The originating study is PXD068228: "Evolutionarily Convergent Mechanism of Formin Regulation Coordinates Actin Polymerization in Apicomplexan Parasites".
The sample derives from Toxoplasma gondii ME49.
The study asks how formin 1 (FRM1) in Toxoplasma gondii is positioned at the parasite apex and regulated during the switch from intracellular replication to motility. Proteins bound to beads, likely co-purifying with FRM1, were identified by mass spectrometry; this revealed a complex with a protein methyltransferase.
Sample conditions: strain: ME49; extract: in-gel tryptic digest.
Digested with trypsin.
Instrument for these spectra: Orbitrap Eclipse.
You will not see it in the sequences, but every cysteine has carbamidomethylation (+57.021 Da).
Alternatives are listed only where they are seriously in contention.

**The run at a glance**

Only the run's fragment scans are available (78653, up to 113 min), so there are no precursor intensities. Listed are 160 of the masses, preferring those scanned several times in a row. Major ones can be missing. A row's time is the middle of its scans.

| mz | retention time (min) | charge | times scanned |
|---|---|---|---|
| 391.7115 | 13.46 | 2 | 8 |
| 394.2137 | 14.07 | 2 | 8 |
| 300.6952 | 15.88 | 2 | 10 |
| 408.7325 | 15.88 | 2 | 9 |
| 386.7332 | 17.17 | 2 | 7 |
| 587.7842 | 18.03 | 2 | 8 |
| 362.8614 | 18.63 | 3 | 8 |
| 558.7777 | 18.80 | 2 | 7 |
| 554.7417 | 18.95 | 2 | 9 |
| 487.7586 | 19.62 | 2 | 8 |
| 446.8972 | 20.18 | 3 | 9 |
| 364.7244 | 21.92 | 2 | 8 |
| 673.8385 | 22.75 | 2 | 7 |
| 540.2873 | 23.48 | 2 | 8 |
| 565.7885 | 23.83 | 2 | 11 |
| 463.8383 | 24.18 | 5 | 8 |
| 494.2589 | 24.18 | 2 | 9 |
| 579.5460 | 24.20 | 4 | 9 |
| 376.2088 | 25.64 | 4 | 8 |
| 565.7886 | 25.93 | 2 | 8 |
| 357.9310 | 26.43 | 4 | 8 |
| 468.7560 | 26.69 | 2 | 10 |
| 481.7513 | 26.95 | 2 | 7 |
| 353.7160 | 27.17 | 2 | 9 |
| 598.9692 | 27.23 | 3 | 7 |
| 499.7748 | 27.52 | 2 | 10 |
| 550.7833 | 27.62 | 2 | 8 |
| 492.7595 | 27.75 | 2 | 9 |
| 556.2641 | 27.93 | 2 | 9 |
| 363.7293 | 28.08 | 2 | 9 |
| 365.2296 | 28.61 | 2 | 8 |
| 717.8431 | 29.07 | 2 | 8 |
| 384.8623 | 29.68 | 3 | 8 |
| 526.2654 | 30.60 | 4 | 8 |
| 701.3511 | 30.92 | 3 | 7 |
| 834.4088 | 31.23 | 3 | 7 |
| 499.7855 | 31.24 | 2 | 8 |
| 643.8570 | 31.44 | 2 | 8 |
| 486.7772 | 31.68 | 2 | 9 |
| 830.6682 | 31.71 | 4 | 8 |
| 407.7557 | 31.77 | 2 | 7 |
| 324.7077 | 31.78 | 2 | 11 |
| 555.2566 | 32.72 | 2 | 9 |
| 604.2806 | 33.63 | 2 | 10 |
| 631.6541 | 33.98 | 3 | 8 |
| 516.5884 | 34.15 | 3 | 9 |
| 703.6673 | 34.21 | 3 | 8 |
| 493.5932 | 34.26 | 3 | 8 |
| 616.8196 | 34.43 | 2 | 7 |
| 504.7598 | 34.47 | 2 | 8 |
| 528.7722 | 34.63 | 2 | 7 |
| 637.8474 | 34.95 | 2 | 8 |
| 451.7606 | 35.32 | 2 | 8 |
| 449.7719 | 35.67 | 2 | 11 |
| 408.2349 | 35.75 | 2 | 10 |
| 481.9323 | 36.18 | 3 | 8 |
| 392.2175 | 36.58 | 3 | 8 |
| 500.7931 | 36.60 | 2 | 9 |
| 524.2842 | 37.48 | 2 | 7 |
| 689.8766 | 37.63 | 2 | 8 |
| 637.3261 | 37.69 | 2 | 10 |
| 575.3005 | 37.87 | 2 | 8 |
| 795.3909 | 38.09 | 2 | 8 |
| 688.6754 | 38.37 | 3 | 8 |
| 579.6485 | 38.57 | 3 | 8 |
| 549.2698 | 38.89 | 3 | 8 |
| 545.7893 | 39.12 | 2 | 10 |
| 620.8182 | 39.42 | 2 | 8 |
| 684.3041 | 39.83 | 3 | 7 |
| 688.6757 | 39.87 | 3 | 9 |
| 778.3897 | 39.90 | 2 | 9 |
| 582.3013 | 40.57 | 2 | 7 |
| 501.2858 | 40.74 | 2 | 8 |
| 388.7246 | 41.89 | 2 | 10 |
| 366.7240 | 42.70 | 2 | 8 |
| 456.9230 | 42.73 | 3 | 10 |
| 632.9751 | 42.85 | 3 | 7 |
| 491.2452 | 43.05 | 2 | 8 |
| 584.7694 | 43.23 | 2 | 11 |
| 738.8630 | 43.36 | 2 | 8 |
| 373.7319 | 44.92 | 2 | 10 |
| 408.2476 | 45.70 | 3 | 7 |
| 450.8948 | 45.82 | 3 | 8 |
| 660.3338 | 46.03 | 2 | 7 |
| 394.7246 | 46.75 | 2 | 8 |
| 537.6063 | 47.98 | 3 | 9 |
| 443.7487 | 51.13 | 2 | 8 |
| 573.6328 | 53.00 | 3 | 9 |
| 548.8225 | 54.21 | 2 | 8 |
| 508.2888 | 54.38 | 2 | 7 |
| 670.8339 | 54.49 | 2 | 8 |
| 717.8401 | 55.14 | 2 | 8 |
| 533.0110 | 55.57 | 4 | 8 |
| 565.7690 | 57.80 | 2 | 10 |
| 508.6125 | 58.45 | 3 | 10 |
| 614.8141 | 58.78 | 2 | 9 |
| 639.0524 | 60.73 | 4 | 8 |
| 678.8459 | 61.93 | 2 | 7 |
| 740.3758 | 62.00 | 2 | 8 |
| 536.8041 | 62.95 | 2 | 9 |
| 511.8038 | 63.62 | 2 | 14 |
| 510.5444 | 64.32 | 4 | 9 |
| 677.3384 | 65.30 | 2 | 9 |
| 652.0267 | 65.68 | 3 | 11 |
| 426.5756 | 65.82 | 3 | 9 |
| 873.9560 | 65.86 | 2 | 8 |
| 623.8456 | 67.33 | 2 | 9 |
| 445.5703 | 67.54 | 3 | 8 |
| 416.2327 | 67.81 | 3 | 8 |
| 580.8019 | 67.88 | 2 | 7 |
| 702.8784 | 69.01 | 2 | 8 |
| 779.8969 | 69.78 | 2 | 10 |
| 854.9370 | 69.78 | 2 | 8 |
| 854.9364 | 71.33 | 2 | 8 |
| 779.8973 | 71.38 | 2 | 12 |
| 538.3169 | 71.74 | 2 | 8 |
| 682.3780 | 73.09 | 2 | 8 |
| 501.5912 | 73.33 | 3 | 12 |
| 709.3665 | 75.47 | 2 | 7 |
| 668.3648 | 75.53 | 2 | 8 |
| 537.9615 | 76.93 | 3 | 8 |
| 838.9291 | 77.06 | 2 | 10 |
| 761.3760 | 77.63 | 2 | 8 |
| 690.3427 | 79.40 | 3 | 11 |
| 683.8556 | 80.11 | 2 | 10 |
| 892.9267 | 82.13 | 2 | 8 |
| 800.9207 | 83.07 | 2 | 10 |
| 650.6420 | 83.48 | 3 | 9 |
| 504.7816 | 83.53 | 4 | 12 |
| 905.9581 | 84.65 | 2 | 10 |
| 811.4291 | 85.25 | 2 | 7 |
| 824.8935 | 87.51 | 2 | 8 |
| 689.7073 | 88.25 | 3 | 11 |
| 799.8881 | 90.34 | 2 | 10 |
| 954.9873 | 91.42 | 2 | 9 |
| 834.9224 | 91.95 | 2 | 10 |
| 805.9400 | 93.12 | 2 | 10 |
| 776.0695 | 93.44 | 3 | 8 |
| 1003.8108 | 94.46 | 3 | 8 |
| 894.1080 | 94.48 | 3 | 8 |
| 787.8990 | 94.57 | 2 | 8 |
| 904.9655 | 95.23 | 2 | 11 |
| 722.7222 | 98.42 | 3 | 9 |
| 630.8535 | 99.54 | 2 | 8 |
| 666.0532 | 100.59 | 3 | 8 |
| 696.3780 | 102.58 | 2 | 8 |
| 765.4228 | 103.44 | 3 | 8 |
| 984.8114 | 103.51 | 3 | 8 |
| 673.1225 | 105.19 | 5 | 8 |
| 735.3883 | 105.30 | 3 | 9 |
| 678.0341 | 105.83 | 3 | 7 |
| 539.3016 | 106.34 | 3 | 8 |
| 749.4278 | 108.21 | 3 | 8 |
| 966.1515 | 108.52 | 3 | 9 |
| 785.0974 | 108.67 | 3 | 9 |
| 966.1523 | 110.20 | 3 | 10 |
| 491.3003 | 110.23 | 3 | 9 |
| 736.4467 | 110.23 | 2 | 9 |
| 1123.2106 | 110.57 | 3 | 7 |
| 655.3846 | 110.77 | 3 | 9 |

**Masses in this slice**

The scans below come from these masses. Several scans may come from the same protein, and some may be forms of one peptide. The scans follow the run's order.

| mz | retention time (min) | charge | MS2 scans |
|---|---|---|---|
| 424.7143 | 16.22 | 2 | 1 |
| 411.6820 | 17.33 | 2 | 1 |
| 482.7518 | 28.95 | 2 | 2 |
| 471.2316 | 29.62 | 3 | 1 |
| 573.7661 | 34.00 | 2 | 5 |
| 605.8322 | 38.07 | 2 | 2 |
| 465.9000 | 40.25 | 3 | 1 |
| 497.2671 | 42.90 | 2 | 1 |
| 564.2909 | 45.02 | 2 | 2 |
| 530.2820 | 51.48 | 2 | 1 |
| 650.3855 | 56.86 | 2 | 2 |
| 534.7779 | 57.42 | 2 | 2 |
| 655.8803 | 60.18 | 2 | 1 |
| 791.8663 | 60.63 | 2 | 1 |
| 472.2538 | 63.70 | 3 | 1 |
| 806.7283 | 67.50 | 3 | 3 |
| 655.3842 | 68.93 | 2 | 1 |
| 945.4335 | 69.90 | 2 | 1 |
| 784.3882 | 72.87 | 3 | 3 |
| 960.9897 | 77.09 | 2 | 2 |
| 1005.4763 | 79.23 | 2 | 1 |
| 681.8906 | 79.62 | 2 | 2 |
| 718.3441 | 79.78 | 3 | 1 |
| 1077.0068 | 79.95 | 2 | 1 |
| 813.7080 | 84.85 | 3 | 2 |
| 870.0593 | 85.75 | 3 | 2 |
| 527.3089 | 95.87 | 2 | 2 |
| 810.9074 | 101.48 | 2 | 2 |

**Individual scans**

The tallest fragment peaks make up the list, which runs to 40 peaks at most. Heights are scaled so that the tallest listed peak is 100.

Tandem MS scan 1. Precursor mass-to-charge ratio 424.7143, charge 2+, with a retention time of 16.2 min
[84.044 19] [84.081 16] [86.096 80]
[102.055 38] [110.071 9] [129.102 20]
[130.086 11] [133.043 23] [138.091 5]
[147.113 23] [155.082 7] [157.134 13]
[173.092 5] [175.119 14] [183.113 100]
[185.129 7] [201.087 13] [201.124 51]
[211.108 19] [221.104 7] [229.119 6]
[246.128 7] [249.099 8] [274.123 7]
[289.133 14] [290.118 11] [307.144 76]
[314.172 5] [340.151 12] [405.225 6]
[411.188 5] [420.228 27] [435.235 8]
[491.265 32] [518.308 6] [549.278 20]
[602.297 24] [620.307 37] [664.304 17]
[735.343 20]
Sequence: EVEALCK (confidence 0.99)
From: Micronemal protein 15 (MIC15, Q1PA41)
What each peak is: 86.096: imm L/I | 307.144: y2 | 201.124: a2 | 102.055: a1 | 620.307: y5 | 491.265: y4 | 420.228: y3 | 602.297: y5-H2O | 133.043: imm C(cam) | 147.113: y1 | 129.102: y1-H2O | 211.108: b2-H2O | 84.044: imm E-H2O | 84.081: imm K-NH3 | 289.133: y2-H2O | 201.087: int EA | 157.134: int AL-CO | 340.151: b3-H2O | 290.118: y2-NH3 | 130.086: y1-NH3 | 246.128: int LC-CO | 274.123: int LC | 185.129: int AL | 229.119: b2 | 314.172: int EAL | 173.092: int EA-CO | 411.188: b4-H2O

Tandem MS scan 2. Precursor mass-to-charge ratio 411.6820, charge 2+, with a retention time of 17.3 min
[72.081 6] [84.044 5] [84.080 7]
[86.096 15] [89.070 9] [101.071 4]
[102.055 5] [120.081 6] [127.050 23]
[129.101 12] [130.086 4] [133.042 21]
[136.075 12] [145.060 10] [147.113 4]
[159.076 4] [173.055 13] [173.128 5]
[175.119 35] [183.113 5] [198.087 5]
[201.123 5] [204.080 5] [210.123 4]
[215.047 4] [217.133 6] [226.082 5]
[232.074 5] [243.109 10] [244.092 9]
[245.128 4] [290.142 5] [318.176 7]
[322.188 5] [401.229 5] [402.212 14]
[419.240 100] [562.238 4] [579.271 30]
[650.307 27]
Sequence: GDACPFR (confidence 0.99)
From: Zinc finger (CCCH type) motif-containing protein (TGME49_268570, S8GIG3)
What each peak is: 419.240: y3 | 175.119: y1 | 579.271: y4 | 650.307: y5 | 133.042: imm C(cam) | 402.212: y3-NH3 | 173.055: b2 | 145.060: a2 | 244.092: b3 | 217.133: int PF-CO | 120.081: imm F | 232.074: int AC | 226.082: b3-H2O | 290.142: y4 2+ | 204.080: int AC-CO | 401.229: y3-H2O | 322.188: y2 | 245.128: int PF | 562.238: y4-NH3

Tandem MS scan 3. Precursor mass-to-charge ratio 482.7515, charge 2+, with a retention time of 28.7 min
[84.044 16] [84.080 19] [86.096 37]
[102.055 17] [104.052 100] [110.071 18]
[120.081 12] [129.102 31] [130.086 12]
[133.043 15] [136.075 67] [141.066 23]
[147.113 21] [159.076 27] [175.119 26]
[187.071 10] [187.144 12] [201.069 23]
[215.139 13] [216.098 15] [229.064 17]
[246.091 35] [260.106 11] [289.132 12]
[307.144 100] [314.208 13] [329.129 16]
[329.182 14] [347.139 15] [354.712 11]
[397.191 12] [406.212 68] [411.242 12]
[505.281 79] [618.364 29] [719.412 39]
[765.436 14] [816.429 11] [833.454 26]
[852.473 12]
Sequence: MNTIVVCK (confidence 0.99)
From: Micronemal protein 15 (MIC15, Q1PA41)
What each peak is: 104.052: imm M | 307.144: y2 | 505.281: y4 | 406.212: y3 | 719.412: y6 | 86.096: imm L/I | 246.091: b2 | 129.102: y1-H2O | 618.364: y5 | 833.454: y7 | 147.113: y1 | 84.080: imm K-NH3 | 229.064: b2-NH3 | 329.129: b3-H2O | 133.043: imm C(cam) | 216.098: int NT | 347.139: b3 | 329.182: int NTI | 215.139: int TI | 314.208: int TIV | 187.144: int TI-CO | 289.132: y2-H2O | 130.086: y1-NH3 | 816.429: y7-NH3 | 260.106: int VC

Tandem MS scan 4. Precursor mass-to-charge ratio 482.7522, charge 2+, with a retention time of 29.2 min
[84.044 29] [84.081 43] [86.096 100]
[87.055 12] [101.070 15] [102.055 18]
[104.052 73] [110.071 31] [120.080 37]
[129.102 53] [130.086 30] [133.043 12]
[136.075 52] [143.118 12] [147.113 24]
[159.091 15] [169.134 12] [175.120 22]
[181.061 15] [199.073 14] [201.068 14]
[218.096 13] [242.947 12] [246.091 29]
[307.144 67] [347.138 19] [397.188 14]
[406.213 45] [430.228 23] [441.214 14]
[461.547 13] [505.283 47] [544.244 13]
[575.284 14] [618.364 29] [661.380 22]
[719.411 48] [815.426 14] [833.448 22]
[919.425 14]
Same precursor as scan 3 and at about the same time. Recurring here: that scan's b3, y1, y2, y3, y4, y5, y6 and y7.
Sequence: MNTIVVCK (confidence 0.99)
From: Micronemal protein 15 (MIC15, Q1PA41)
What each peak is: 86.096: imm L/I | 104.052: imm M | 307.144: y2 | 129.102: y1-H2O | 719.411: y6 | 505.283: y4 | 406.213: y3 | 84.081: imm K-NH3 | 130.086: y1-NH3 | 246.091: b2 | 618.364: y5 | 147.113: y1 | 833.448: y7 | 347.138: b3 | 218.096: a2 | 87.055: imm N | 133.043: imm C(cam)

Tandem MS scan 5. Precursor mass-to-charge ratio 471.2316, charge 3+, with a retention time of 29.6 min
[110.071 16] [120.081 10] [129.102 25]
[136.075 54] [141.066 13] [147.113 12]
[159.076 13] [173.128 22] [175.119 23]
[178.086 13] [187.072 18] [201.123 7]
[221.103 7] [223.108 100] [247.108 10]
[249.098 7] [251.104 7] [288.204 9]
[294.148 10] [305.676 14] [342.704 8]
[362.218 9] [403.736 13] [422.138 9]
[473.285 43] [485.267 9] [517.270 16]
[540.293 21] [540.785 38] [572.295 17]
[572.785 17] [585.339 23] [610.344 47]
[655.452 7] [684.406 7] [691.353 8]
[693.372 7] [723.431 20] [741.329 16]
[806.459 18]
Sequence: SYQYM[+15.9949]LHGQIR (confidence 0.99)
From: Micronemal protein 15 (MIC15, Q1PA41)
What each peak is: 223.108: a2 | 136.075: imm Y | 610.344: y5 | 473.285: y4 | 175.119: y1 | 723.431: y6 | 572.785: y9-NH3 2+ | 110.071: imm H | 517.270: y8 2+ | 305.676: y5 2+ | 362.218: y6 2+ | 288.204: y2 | 485.267: y8-CH4SO 2+ | 251.104: b2

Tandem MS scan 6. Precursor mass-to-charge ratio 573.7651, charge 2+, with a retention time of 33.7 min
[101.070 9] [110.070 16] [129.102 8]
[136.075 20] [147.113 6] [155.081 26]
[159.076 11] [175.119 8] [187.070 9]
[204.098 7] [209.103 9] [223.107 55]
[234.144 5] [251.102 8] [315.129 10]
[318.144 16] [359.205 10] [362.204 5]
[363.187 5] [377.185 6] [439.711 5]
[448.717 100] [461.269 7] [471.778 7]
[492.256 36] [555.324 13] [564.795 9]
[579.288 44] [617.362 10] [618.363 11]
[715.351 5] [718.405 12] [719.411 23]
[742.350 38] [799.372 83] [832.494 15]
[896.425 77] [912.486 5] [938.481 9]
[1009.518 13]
Sequence: SYPGYSPYGR (confidence 0.99)
From: Zinc finger (CCCH type) motif-containing protein (TGME49_268570, S8GIG3)
What each peak is: 448.717: y8 2+ | 799.372: y7 | 896.425: y8 | 223.107: a2 | 579.288: y5 | 742.350: y6 | 492.256: y4 | 155.081: int PG | 136.075: imm Y | 318.144: int YPG | 251.102: b2 | 175.119: y1 | 439.711: y8-H2O 2+

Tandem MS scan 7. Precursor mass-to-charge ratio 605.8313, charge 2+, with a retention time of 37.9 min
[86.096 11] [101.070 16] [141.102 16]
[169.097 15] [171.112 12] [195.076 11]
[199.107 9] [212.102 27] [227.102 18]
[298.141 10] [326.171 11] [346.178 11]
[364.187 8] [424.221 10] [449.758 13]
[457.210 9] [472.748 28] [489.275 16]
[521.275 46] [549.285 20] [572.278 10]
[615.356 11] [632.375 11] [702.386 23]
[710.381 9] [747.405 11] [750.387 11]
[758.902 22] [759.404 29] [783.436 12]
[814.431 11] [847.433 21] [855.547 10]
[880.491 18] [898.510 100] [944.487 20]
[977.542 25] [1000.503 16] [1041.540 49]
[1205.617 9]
Sequence: NPTPVSAVVGNR (confidence 0.90)
From: Micronemal protein 15 (MIC15, Q1PA41)
What each peak is: 898.510: y9 | 212.102: b2 | 702.386: y7 | 880.491: y9-H2O | 449.758: y9 2+ | 615.356: y6 | 195.076: b2-NH3

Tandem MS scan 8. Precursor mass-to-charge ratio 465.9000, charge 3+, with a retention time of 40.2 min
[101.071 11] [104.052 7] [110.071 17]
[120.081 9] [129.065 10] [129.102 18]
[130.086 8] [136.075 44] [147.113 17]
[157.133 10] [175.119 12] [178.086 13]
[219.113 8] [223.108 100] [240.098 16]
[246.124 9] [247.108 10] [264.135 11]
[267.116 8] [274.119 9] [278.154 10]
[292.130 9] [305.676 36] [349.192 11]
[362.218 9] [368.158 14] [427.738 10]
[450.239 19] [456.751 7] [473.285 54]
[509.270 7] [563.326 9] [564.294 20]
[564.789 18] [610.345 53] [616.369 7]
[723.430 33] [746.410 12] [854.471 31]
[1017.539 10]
Relative to scan 5, the neutral mass is about 15.99 Da lighter. The peaks in common include that scan's y1, y4, y5, y5 2+, y6 and y6 2+. Moved by the same mass, divided by the ion's charge: that scan's y8 2+ to 509.270.
Sequence: SYQYMLHGQIR (confidence 0.99)
From: Micronemal protein 15 (MIC15, Q1PA41)
What each peak is: 223.108: a2 | 473.285: y4 | 610.345: y5 | 136.075: imm Y | 305.676: y5 2+ | 723.430: y6 | 854.471: y7 | 564.789: y9-NH3 2+ | 110.071: imm H | 175.119: y1 | 101.071: imm Q | 264.135: int YQ-CO | 427.738: y7 2+ | 1017.539: y8 | 292.130: int YQ | 362.218: y6 2+ | 509.270: y8 2+ | 104.052: imm M

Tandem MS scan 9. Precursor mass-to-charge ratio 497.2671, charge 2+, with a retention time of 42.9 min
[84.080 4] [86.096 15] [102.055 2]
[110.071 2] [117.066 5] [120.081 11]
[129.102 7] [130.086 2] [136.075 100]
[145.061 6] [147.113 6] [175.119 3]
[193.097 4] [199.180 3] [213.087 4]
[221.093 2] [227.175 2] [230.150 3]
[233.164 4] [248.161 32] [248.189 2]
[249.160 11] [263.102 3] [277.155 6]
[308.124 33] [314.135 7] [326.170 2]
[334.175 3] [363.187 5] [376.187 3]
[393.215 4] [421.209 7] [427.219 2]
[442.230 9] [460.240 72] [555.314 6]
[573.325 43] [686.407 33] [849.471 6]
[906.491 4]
Sequence: SVFSLPTDK (confidence 0.90); else SVFSLPDTK (confidence 0.05)
The peaks leave doubt about the order of one residue pair.
From: ATP-dependent RNA helicase (TGME49_244000, S8GPL4)
What each peak is (first sequence): 460.240: y4 | 573.325: y5 | 86.096: imm L/I | 120.081: imm F | 442.230: y4-H2O | 129.102: y1-H2O | 314.135: int PTD | 421.209: b4 | 555.314: y5-H2O | 147.113: y1 | 363.187: y3 | 906.491: y8 | 393.215: a4 | 84.080: imm K-NH3 | 334.175: b3 | 130.086: y1-NH3 | 427.219: int LPTD

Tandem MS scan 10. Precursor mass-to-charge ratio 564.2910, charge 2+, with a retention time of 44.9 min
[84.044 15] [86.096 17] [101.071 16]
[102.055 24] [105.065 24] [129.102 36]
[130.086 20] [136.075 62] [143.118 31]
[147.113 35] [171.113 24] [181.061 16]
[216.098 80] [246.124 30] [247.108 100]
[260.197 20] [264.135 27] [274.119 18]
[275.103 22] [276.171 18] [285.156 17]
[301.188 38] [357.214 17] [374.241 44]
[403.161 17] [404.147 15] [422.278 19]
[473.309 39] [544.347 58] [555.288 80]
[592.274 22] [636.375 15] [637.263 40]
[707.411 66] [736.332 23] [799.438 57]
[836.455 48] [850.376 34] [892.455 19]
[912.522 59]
Sequence: QYEYAVNLK (confidence 0.99)
From: Micronemal protein 15 (MIC15, Q1PA41)
What each peak is: 555.288: precursor-H2O 2+ | 707.411: y6 | 136.075: imm Y | 544.347: y5 | 836.455: y7 | 374.241: y3 | 637.263: b5-H2O | 473.309: y4 | 129.102: y1-H2O | 147.113: y1 | 850.376: b7-H2O | 143.118: int AV-CO | 264.135: a2 | 102.055: imm E | 171.113: int AV | 736.332: b6-H2O | 275.103: b2-NH3 | 130.086: y1-NH3 | 260.197: y2 | 274.119: b2-H2O | 285.156: int AVN | 357.214: y3-NH3 | 86.096: imm L/I | 403.161: b3-H2O | 101.071: a1 | 84.044: imm E-H2O | 404.147: b3-NH3

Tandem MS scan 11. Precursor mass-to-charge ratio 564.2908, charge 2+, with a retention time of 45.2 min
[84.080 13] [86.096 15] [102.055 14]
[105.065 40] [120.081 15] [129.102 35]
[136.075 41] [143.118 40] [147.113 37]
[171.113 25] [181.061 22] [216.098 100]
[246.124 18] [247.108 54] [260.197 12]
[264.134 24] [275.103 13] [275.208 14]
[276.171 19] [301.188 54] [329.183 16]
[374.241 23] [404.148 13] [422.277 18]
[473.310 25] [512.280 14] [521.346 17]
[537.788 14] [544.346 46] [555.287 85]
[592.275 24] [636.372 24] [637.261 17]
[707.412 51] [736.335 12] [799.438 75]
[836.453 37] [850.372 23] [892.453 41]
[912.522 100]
Same precursor as scan 10 and at about the same time. Shared peaks include that scan's y1, y2, y3, y4, y5, y6 and y7.
Sequence: QYEYAVNLK (confidence 0.99)
From: Micronemal protein 15 (MIC15, Q1PA41)
What each peak is: 555.287: precursor-H2O 2+ | 707.412: y6 | 544.346: y5 | 136.075: imm Y | 836.453: y7 | 147.113: y1 | 129.102: y1-H2O | 473.310: y4 | 264.134: a2 | 374.241: y3 | 850.372: b7-H2O | 637.261: b5-H2O | 86.096: imm L/I | 102.055: imm E | 84.080: imm K-NH3 | 404.148: b3-NH3 | 275.103: b2-NH3 | 736.335: b6-H2O | 260.197: y2

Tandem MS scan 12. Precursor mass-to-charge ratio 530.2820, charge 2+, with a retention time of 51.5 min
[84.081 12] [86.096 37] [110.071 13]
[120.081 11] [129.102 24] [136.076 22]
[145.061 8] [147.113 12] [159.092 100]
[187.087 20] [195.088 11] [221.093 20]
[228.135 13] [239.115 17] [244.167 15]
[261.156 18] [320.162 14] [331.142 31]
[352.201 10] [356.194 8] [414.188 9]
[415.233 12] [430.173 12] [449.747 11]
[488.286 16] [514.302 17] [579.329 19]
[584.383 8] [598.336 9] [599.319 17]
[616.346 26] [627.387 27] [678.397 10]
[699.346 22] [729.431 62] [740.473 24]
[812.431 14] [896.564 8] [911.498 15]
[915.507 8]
Sequence: SGWLQNLNK (confidence 0.99)
From: Micronemal protein 15 (MIC15, Q1PA41)
What each peak is: 159.092: imm W | 729.431: y6 | 86.096: imm L/I | 331.142: b3 | 616.346: y5 | 129.102: y1-H2O | 261.156: y2 | 599.319: y5-NH3 | 488.286: y4 | 228.135: int NL | 147.113: y1 | 84.081: imm K-NH3 | 449.747: y7-NH3 2+ | 915.507: y7 | 356.194: int LQN | 145.061: b2

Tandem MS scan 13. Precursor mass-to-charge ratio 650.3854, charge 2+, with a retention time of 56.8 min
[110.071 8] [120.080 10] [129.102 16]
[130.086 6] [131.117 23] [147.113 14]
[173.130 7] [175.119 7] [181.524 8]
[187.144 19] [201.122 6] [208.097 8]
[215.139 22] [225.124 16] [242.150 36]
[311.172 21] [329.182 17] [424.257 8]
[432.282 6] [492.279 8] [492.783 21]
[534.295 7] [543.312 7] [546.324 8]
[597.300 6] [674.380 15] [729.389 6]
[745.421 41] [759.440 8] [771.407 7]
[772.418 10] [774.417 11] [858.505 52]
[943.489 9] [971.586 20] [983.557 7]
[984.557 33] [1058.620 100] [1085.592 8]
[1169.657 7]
Sequence: LQSILAQNTALK (confidence 0.99)
From: ATP-dependent RNA helicase (TGME49_244000, S8GPL4)
What each peak is: 1058.620: y10 | 858.505: y8 | 745.421: y7 | 242.150: b2 | 311.172: b3-H2O | 971.586: y9 | 329.182: b3 | 129.102: y1-H2O | 225.124: b2-NH3 | 674.380: y6 | 147.113: y1 | 546.324: y5 | 424.257: b4-H2O | 1169.657: y11-NH3 | 173.130: int SI-CO | 130.086: y1-NH3 | 201.122: int SI | 432.282: y4

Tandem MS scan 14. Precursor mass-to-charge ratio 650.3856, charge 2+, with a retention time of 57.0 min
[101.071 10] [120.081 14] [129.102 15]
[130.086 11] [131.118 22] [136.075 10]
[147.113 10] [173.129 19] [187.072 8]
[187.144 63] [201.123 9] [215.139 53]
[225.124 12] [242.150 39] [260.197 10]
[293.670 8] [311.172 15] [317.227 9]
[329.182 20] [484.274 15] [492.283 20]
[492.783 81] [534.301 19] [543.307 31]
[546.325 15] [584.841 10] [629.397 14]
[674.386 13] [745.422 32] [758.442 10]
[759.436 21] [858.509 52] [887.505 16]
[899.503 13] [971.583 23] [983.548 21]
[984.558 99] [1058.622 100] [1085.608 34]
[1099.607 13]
The same precursor as scan 13 and at about the same time. The peaks in common include scan 13's b3, y1, y5, y6, y7, y8, y9 and y10.
Sequence: LQSILAQNTALK (confidence 0.99)
From: ATP-dependent RNA helicase (TGME49_244000, S8GPL4)
What each peak is: 1058.622: y10 | 858.509: y8 | 242.150: b2 | 745.422: y7 | 971.583: y9 | 329.182: b3 | 546.325: y5 | 311.172: b3-H2O | 129.102: y1-H2O | 674.386: y6 | 225.124: b2-NH3 | 130.086: y1-NH3 | 147.113: y1 | 584.841: y11-H2O 2+ | 260.197: y2 | 101.071: imm Q

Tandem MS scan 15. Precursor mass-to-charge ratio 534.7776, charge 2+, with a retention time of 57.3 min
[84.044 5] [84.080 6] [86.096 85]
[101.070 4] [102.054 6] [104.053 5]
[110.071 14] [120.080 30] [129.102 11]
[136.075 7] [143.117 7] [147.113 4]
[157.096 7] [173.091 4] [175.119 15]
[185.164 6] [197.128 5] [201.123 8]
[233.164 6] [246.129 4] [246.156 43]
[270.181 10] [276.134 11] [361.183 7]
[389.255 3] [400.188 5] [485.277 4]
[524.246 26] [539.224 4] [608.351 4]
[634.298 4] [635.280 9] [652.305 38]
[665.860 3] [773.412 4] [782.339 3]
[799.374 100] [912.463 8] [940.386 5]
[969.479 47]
Sequence: VGIFQYDAR (confidence 0.99)
From: Micronemal protein 15 (MIC15, Q1PA41)
What each peak is: 799.374: y6 | 86.096: imm L/I | 969.479: y8 | 246.156: y2 | 652.305: y5 | 120.080: imm F | 524.246: y4 | 175.119: y1 | 129.102: a2 | 276.134: int FQ | 270.181: b3 | 635.280: y5-NH3 | 912.463: y7 | 157.096: b2 | 136.075: imm Y | 361.183: y3 | 400.188: y6 2+ | 84.044: imm Q-NH3 | 101.070: imm Q | 634.298: y5-H2O | 782.339: y6-NH3

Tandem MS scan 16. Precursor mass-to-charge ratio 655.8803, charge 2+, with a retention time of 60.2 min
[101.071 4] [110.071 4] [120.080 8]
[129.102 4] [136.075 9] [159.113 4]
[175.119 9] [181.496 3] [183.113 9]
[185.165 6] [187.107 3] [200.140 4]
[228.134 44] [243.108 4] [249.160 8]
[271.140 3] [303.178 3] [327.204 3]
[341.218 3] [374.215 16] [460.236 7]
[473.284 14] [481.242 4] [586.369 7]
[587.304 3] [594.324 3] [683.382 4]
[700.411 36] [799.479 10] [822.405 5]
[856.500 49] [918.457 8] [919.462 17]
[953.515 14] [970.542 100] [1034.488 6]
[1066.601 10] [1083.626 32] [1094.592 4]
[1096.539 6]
Sequence: GAVINGVNLVAQR (confidence 0.99)
From: Micronemal protein 15 (MIC15, Q1PA41)
What each peak is: 970.542: y9 | 856.500: y8 | 228.134: b3 | 700.411: y6 | 1083.626: y10 | 374.215: y3 | 953.515: y9-NH3 | 473.284: y4 | 799.479: y7 | 1066.601: y10-NH3 | 175.119: y1 | 586.369: y5 | 683.382: y6-NH3 | 200.140: a3 | 101.071: a2 | 327.204: int VIN | 303.178: y2 | 341.218: b4 | 271.140: int NGV | 594.324: b7-NH3

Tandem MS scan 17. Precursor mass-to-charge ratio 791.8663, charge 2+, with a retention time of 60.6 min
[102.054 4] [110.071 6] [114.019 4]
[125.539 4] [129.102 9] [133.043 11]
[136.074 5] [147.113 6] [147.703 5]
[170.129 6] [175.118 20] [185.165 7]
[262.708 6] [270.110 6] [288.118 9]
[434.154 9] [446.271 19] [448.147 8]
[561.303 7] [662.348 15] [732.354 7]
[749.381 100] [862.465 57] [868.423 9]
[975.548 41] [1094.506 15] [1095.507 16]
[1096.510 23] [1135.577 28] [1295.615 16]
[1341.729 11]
Sequence: TGECCLISTDLASR (confidence 0.99)
From: ATP-dependent RNA helicase (TGME49_244000, S8GPL4)
What each peak is: 749.381: y7 | 862.465: y8 | 975.548: y9 | 1135.577: y10 | 175.118: y1 | 446.271: y4 | 1295.615: y11 | 662.348: y6 | 133.043: imm C(cam) | 288.118: b3 | 434.154: int CCL | 448.147: b4 | 732.354: y7-NH3 | 561.303: y5 | 270.110: b3-H2O | 102.054: imm E

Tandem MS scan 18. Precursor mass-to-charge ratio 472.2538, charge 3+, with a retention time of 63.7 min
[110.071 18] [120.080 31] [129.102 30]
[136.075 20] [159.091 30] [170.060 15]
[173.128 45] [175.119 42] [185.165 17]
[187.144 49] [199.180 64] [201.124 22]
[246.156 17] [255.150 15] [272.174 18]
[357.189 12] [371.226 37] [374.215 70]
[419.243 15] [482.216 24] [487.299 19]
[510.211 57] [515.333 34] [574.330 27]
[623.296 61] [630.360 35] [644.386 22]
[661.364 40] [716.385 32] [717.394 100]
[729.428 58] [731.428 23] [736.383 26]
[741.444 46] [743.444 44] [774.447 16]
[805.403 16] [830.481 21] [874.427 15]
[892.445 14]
Sequence: EGGFHLLSSIQAR (confidence 0.99)
From: ATP-dependent RNA helicase (TGME49_244000, S8GPL4)
What each peak is: 374.215: y3 | 623.296: b6-H2O | 510.211: b5-H2O | 175.119: y1 | 661.364: y6 | 120.080: imm F | 574.330: y5 | 736.383: b7-H2O | 487.299: y4 | 110.071: imm H | 246.156: y2 | 774.447: y7 | 357.189: y3-NH3

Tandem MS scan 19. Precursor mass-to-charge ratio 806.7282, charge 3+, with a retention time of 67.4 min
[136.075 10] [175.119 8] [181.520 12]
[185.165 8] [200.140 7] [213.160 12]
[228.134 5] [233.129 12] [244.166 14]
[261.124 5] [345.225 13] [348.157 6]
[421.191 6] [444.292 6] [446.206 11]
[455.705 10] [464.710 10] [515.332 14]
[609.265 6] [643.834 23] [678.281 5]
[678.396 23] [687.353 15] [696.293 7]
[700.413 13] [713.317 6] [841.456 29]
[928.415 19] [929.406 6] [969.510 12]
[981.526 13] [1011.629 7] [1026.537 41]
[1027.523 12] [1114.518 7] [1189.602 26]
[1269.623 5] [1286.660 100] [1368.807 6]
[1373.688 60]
Sequence: QAATANSSQSVSPYGQYYAVAVR (confidence 0.99)
From: Zinc finger (CCCH type) motif-containing protein (TGME49_268570, S8GIG3)
What each peak is: 1286.660: y11 | 1373.688: y12 | 1026.537: y9 | 841.456: y7 | 1189.602: y10 | 678.396: y6 | 643.834: y11 2+ | 928.415: b10-H2O | 687.353: y12 2+ | 515.332: y5 | 345.225: y3 | 233.129: int PY-CO | 969.510: y8 | 446.206: int PYGQ | 136.075: imm Y | 175.119: y1 | 1114.518: b12-H2O | 713.317: b8-H2O | 929.406: b10-NH3 | 609.265: int PYGQY | 444.292: y4 | 348.157: int SPY | 1269.623: y11-NH3 | 261.124: int PY

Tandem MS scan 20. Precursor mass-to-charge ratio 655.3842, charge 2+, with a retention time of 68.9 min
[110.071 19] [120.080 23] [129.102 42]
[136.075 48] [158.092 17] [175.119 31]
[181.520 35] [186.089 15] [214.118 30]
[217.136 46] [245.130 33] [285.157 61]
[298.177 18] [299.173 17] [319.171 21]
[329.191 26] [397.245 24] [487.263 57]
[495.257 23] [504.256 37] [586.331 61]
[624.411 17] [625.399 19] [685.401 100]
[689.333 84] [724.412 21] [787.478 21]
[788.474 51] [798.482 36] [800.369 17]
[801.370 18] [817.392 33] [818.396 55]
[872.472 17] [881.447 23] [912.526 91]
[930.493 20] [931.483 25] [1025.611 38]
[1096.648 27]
Sequence: VNALNIVVGTPGR (confidence 0.99)
From: ATP-dependent RNA helicase (TGME49_244000, S8GPL4)
What each peak is: 685.401: y7 | 912.526: y9 | 285.157: b3 | 586.331: y6 | 487.263: y5 | 1025.611: y10 | 798.482: y8 | 175.119: y1 | 214.118: b2 | 1096.648: y11 | 329.191: y3 | 495.257: b5-NH3 | 158.092: y1-NH3 | 299.173: int NAL | 186.089: int NA
Looks chimeric with: KVPTVVYPFLQGQGQGSR (3+, m/z 654.36): 319.171: y3 | 504.256: y5 | 624.411: b6 | 689.333: y7 | 817.392: y8

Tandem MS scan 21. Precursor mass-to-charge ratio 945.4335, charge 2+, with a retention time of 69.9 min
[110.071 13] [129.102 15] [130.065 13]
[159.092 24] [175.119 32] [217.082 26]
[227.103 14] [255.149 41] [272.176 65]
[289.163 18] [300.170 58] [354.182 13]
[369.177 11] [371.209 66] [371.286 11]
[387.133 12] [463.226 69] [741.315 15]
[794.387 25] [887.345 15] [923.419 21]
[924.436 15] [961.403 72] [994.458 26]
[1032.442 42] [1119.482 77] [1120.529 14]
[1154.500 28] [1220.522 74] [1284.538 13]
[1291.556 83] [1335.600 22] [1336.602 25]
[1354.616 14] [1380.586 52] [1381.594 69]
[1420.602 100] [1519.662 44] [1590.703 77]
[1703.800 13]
Sequence: WLAVEATSAGYYDSSNR (confidence 0.99)
From: Micronemal protein 15 (MIC15, Q1PA41)
What each peak is: 1420.602: y13 | 1291.556: y12 | 1590.703: y15 | 1119.482: y10 | 1220.522: y11 | 961.403: y8 | 463.226: y4 | 371.209: b3 | 272.176: a2 | 300.170: b2 | 1519.662: y14 | 1032.442: y9 | 175.119: y1 | 159.092: imm W | 289.163: y2 | 887.345: y7-NH3 | 741.315: y6 | 1703.800: y16

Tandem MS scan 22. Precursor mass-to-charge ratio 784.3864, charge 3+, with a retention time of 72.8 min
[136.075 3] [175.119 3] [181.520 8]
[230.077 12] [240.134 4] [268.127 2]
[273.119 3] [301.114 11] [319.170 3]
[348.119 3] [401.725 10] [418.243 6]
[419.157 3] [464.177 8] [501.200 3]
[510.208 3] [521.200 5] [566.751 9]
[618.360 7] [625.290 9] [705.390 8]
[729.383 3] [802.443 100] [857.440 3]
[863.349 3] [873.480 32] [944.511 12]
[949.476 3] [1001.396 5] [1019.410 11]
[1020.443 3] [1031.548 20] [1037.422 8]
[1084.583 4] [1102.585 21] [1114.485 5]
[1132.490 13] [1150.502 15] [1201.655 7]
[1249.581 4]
Sequence: DGGAYGPSGTSSIVASAAPSTVVSGR (confidence 0.99)
From: Zinc finger (CCCH type) motif-containing protein (TGME49_268570, S8GIG3)
What each peak is: 802.443: y8 | 873.480: y9 | 1102.585: y12 | 1031.548: y11 | 1150.502: b13 | 1132.490: b13-H2O | 944.511: y10 | 230.077: b3 | 301.114: b4 | 1019.410: b12-H2O | 401.725: y8 2+ | 1037.422: b12 | 464.177: b5 | 705.390: y7 | 618.360: y6 | 1201.655: y13 | 418.243: y4 | 521.200: b6 | 240.134: int AAP | 1249.581: b14 | 1084.583: y12-H2O | 136.075: imm Y | 175.119: y1 | 863.349: b10 | 319.170: y3 | 273.119: a4

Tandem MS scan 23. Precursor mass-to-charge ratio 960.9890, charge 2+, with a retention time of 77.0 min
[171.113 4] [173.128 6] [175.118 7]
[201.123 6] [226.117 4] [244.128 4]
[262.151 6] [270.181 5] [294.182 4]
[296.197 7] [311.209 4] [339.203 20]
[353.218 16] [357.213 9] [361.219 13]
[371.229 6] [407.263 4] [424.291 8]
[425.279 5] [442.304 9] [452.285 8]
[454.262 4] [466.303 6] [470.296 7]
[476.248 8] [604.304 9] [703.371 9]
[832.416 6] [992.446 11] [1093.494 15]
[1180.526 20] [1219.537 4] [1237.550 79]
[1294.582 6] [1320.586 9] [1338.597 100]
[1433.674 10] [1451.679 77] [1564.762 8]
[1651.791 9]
Sequence: LGVSILTGSTCEVQDVSR (confidence 0.99)
From: Micronemal protein 15 (MIC15, Q1PA41)
What each peak is: 1338.597: y12 | 1237.550: y11 | 1451.679: y13 | 1180.526: y10 | 339.203: b4-H2O | 1093.494: y9 | 361.219: y3 | 992.446: y8 | 1433.674: y13-H2O | 357.213: b4 | 703.371: y6 | 1320.586: y12-H2O | 604.304: y5 | 442.304: a5 | 1651.791: y15 | 452.285: b5-H2O | 476.248: y4 | 1564.762: y14 | 470.296: b5 | 175.118: y1 | 201.123: int SI | 262.151: y2 | 832.416: y7 | 173.128: int SI-CO | 270.181: b3 | 1219.537: y11-H2O | 171.113: b2 | 226.117: int GVS-H2O | 244.128: int GVS

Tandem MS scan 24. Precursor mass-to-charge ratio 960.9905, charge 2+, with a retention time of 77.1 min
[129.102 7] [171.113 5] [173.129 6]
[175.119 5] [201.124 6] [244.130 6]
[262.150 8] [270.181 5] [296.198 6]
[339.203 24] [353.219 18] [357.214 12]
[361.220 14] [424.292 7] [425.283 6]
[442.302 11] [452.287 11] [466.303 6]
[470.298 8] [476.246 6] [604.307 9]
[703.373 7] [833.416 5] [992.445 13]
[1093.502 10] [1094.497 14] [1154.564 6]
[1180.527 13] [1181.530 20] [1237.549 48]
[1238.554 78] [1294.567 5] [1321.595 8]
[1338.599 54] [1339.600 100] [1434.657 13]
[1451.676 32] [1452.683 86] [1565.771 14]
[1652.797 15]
The same precursor as scan 23 and at about the same time. The peaks in common include scan 23's y5, y6, y8, y9, y10, y11, y12 and y13.
Sequence: LGVSILTGSTCEVQDVSR (confidence 0.99)
From: Micronemal protein 15 (MIC15, Q1PA41)
What each peak is: 1338.599: y12 | 1237.549: y11 | 1451.676: y13 | 339.203: b4-H2O | 361.220: y3 | 992.445: y8 | 1434.657: y13-NH3 | 1180.527: y10 | 357.214: b4 | 452.287: b5-H2O | 442.302: a5 | 1093.502: y9 | 604.307: y5 | 262.150: y2 | 470.298: b5 | 703.373: y6 | 244.130: int GVS | 201.124: int SI | 476.246: y4 | 173.129: int SI-CO | 270.181: b3 | 171.113: b2 | 175.119: y1

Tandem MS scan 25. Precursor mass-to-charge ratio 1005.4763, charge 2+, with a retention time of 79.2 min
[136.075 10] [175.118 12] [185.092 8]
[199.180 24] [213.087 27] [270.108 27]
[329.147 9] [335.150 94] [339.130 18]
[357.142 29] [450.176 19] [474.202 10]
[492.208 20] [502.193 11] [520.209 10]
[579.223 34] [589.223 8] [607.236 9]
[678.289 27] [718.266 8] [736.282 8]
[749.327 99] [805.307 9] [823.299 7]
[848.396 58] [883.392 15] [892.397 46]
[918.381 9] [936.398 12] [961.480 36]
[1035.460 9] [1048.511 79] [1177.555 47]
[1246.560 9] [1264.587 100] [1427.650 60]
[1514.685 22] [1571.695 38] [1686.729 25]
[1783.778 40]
Sequence: LLPDGSYSESLVAVEDCR (confidence 0.99)
From: Micronemal protein 15 (MIC15, Q1PA41)
What each peak is: 1264.587: y11 | 749.327: y6 | 335.150: y2 | 1048.511: y9 | 1427.650: y12 | 848.396: y7 | 1177.555: y10 | 892.397: y16 2+ | 1783.778: y16 | 1571.695: y14 | 961.480: y8 | 579.223: y4 | 357.142: int PDGS | 678.289: y5 | 270.108: int PDG | 213.087: int PD | 1686.729: y15 | 199.180: a2 | 1514.685: y13 | 450.176: y3 | 883.392: y16-H2O 2+ | 175.118: y1 | 136.075: imm Y | 607.236: int PDGSYS | 185.092: int PD-CO

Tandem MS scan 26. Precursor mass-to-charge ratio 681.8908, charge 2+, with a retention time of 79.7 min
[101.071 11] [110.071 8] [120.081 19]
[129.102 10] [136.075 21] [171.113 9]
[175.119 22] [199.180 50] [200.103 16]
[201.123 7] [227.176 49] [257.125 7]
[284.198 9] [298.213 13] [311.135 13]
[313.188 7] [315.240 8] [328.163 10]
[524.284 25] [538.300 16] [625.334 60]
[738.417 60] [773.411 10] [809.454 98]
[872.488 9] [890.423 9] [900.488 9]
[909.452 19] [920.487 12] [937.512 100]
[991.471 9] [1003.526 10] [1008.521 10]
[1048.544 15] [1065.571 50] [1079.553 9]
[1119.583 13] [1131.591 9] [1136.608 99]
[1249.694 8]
Sequence: LLAQQALSSYLR (confidence 0.99)
From: ATP-dependent RNA helicase (TGME49_244000, S8GPL4)
What each peak is: 937.512: y8 | 1136.608: y10 | 809.454: y7 | 625.334: y5 | 738.417: y6 | 1065.571: y9 | 199.180: a2 | 227.176: b2 | 524.284: y9-H2O 2+ | 175.119: y1 | 136.075: imm Y | 538.300: y4 | 200.103: int AQ | 1048.544: y9-NH3 | 298.213: b3 | 1119.583: y10-NH3 | 920.487: y8-NH3 | 101.071: imm Q | 328.163: int AQQ | 1249.694: y11 | 313.188: int LAQ | 201.123: int LS | 257.125: int QQ

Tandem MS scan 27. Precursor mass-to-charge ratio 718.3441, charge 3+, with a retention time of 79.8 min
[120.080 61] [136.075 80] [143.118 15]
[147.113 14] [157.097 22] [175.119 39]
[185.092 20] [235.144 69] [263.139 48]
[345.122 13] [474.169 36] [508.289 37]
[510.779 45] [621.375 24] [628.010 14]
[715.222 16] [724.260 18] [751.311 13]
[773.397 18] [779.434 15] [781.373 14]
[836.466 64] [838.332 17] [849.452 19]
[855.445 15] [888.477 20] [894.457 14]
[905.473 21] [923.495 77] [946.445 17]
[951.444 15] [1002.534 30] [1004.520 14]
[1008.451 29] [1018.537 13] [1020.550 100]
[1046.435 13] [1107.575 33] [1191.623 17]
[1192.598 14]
Sequence: VYFPSCEYSPSGGTLYAVR (confidence 0.90)
From: Micronemal protein 15 (MIC15, Q1PA41)
What each peak is: 1020.550: y10 | 136.075: imm Y | 923.495: y9 | 235.144: a2 | 836.466: y8 | 120.080: imm F | 263.139: b2 | 510.779: y10 2+ | 175.119: y1 | 508.289: y4 | 474.169: int PSCE | 1107.575: y11 | 1002.534: y10-H2O | 621.375: y5 | 157.097: int PS-CO | 905.473: y9-H2O | 185.092: int PS | 724.260: int PSCEYS | 779.434: y7 | 1046.435: b8 | 345.122: int PSC

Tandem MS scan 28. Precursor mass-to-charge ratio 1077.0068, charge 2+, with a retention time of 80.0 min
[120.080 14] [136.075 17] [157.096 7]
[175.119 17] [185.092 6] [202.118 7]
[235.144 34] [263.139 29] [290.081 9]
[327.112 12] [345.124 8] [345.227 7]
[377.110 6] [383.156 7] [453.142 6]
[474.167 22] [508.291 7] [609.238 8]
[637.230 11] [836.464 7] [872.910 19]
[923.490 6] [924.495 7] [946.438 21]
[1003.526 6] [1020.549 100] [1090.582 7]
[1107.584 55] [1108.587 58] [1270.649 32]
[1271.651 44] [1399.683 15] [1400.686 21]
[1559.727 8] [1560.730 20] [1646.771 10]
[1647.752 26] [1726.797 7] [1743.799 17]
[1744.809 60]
Same neutral mass as scan 27, in a different charge state and at about the same time. The peaks in common include scan 27's b2, y1, y4, y8, y9, y10 and y11.
Sequence: VYFPSCEYSPSGGTLYAVR (confidence 0.99)
From: Micronemal protein 15 (MIC15, Q1PA41)
What each peak is: 1020.549: y10 | 1108.587: y11 iso1 | 1107.584: y11 | 1271.651: y12 iso1 | 235.144: a2 | 1270.649: y12 | 263.139: b2 | 474.167: int PSCE | 1400.686: y13 iso1 | 1743.799: y16 | 175.119: y1 | 136.075: imm Y | 1399.683: y13 | 120.080: imm F | 327.112: int PSC-H2O | 637.230: int PSCEY | 1646.771: y15 | 290.081: int CE | 1559.727: y14 | 345.124: int PSC | 345.227: y3 | 157.096: int PS-CO | 1726.797: y16-NH3 | 836.464: y8 | 508.291: y4 | 924.495: y9 iso1 | 377.110: int SCE | 1003.526: y10-NH3 | 453.142: int CEY | 185.092: int PS | 923.490: y9

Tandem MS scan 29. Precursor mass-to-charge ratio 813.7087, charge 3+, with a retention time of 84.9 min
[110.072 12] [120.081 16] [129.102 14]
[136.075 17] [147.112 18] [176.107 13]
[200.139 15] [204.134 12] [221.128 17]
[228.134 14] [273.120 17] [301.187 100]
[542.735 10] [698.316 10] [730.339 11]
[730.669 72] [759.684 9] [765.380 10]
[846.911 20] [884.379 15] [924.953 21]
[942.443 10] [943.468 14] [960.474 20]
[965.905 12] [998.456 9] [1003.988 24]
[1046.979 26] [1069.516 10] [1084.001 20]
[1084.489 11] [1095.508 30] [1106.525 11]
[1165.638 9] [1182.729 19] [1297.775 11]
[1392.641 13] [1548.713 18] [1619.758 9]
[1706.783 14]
Sequence: SGQCSAGVYCGFAHSVDELLPGK (confidence 0.90)
From: Zinc finger (CCCH type) motif-containing protein (TGME49_268570, S8GIG3)
What each peak is: 301.187: y3 | 1003.988: y19 2+ | 924.953: y17 2+ | 1084.001: y20 2+ | 960.474: y18 2+ | 846.911: y15 2+ | 147.112: y1 | 273.120: b3 | 136.075: imm Y | 120.081: imm F | 228.134: int AGV | 129.102: y1-H2O | 204.134: y2 | 110.072: imm H | 765.380: y14 2+ | 1165.638: y11

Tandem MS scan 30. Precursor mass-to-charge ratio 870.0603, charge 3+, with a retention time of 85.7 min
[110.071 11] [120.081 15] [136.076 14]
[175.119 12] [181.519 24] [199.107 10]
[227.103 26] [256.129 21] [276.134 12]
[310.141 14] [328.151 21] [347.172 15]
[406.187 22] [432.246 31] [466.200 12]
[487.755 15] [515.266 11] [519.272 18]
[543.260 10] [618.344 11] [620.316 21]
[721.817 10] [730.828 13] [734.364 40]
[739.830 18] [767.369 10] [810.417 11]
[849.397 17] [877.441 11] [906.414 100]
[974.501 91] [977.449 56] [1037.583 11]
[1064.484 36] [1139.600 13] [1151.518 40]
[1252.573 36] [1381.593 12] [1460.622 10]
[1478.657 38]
Sequence: SSVFQAFYEAPETSSAGDNTLCAR (confidence 0.99)
From: Micronemal protein 15 (MIC15, Q1PA41)
What each peak is: 906.414: y8 | 977.449: y9 | 734.364: y6 | 1151.518: y11 | 1478.657: y14 | 1064.484: y10 | 1252.573: y12 | 227.103: int PE | 406.187: y3 | 328.151: int PET | 620.316: b6 | 256.129: b3-H2O | 519.272: y4 | 739.830: y14 2+ | 849.397: y7 | 120.081: imm F | 347.172: int FQA | 310.141: int PET-H2O | 136.076: imm Y | 730.828: y14-H2O 2+ | 276.134: int FQ | 1381.593: y13 | 175.119: y1 | 767.369: b7 | 1460.622: y14-H2O | 199.107: int PE-CO

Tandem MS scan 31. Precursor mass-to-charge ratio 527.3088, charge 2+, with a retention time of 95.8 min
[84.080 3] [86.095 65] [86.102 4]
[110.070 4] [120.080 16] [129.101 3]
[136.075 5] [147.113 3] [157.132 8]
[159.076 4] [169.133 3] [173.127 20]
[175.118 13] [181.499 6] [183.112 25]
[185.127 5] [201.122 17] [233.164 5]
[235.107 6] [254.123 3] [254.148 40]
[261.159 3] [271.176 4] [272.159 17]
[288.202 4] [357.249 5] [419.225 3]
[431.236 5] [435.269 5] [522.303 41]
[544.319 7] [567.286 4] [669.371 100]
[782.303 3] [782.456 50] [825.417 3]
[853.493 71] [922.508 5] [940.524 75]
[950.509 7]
Sequence: LSALFSFLR (confidence 0.99)
From: ATP-dependent RNA helicase (TGME49_244000, S8GPL4)
What each peak is: 669.371: y5 | 940.524: y8 | 853.493: y7 | 86.095: imm L/I | 782.456: y6 | 522.303: y4 | 254.148: b3-H2O | 183.112: b2-H2O | 173.127: a2 | 201.122: b2 | 272.159: b3 | 120.080: imm F | 175.118: y1 | 157.132: int AL-CO | 235.107: int FS | 435.269: y3 | 922.508: y8-H2O | 185.127: int AL | 233.164: int LF-CO | 288.202: y2 | 271.176: y2-NH3 | 159.076: int SA | 261.159: int LF

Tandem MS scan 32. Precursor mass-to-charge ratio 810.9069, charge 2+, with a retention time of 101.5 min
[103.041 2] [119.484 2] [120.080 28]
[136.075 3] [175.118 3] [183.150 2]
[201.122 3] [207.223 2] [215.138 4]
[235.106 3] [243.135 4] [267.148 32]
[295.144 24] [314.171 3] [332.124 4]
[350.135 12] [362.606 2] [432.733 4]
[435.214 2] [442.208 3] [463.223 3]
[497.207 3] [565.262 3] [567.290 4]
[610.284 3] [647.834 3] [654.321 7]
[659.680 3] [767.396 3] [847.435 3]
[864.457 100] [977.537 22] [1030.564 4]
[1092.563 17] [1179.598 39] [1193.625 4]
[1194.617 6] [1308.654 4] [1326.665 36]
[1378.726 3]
Sequence: FFFSDLPLSQYTR (confidence 0.99)
From: ATP-dependent RNA helicase (TGME49_244000, S8GPL4)
What each peak is: 864.457: y7 | 1179.598: y10 | 1326.665: y11 | 267.148: a2 | 120.080: imm F | 295.144: b2 | 977.537: y8 | 1092.563: y9 | 350.135: int FSD | 654.321: y5 | 332.124: int FSD-H2O | 432.733: y7 2+ | 567.290: y4 | 1308.654: y11-H2O | 767.396: y6 | 847.435: y7-NH3 | 201.122: int LS | 175.118: y1 | 136.075: imm Y | 235.106: int FS | 442.208: b3

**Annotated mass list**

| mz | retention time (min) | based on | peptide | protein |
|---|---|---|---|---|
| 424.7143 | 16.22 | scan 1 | EVEALCK | MIC15 |
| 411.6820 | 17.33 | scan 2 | GDACPFR | Zinc finger (CCCH type) motif-containing protein (S8GIG3) |
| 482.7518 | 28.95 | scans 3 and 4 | MNTIVVCK | MIC15 |
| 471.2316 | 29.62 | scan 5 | SYQYM[+15.9949]LHGQIR | MIC15 |
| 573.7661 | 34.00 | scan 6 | SYPGYSPYGR | Zinc finger (CCCH type) motif-containing protein (S8GIG3) |
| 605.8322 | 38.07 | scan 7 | NPTPVSAVVGNR | MIC15 |
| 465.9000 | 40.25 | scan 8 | SYQYMLHGQIR | MIC15 |
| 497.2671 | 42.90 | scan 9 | SVFSLPTDK | ATP-dependent RNA helicase (S8GPL4) |
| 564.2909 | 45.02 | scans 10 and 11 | QYEYAVNLK | MIC15 |
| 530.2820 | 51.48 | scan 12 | SGWLQNLNK | MIC15 |
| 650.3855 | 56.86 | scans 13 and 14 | LQSILAQNTALK | ATP-dependent RNA helicase (S8GPL4) |
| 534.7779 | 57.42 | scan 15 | VGIFQYDAR | MIC15 |
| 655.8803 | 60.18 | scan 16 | GAVINGVNLVAQR | MIC15 |
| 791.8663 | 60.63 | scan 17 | TGECCLISTDLASR | ATP-dependent RNA helicase (S8GPL4) |
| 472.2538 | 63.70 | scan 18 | EGGFHLLSSIQAR | ATP-dependent RNA helicase (S8GPL4) |
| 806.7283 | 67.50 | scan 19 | QAATANSSQSVSPYGQYYAVAVR | Zinc finger (CCCH type) motif-containing protein (S8GIG3) |
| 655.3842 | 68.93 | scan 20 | VNALNIVVGTPGR | ATP-dependent RNA helicase (S8GPL4) |
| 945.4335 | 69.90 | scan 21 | WLAVEATSAGYYDSSNR | MIC15 |
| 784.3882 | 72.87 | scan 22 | DGGAYGPSGTSSIVASAAPSTVVSGR | Zinc finger (CCCH type) motif-containing protein (S8GIG3) |
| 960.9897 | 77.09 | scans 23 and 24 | LGVSILTGSTCEVQDVSR | MIC15 |
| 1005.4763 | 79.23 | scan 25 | LLPDGSYSESLVAVEDCR | MIC15 |
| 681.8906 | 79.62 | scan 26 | LLAQQALSSYLR | ATP-dependent RNA helicase (S8GPL4) |
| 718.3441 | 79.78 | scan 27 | VYFPSCEYSPSGGTLYAVR | MIC15 |
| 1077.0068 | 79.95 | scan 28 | VYFPSCEYSPSGGTLYAVR | MIC15 |
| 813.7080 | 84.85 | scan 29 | SGQCSAGVYCGFAHSVDELLPGK | Zinc finger (CCCH type) motif-containing protein (S8GIG3) |
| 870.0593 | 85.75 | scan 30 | SSVFQAFYEAPETSSAGDNTLCAR | MIC15 |
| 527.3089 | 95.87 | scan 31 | LSALFSFLR | ATP-dependent RNA helicase (S8GPL4) |
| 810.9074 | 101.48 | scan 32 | FFFSDLPLSQYTR | ATP-dependent RNA helicase (S8GPL4) |

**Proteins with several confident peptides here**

- Scans 1, 3, 4, 5, 7, 8, 10, 11, 12, 15, 16, 21, 23, 24, 25, 27, 28 and 30: 13 peptides of Micronemal protein 15 (MIC15, Q1PA41). These scans cover residues 86-121, 213-221, 223-235, 279-296, 409-417, 450-474, 556-575 and 580-623 of its 2909 residues.
- Scans 2, 6, 19, 22 and 29: 5 peptides of Zinc finger (CCCH type) motif-containing protein (TGME49_268570, S8GIG3). These scans cover residues 143-165, 176-224, 348-357 and 395-401 of its 449 residues.
- Scans 9, 13, 14, 17, 18, 20, 26, 31 and 32: 8 peptides of ATP-dependent RNA helicase (TGME49_244000, S8GPL4). These scans cover residues 125-137, 142-154, 244-256, 357-365, 421-434, 556-579 and 588-596 of its 996 residues.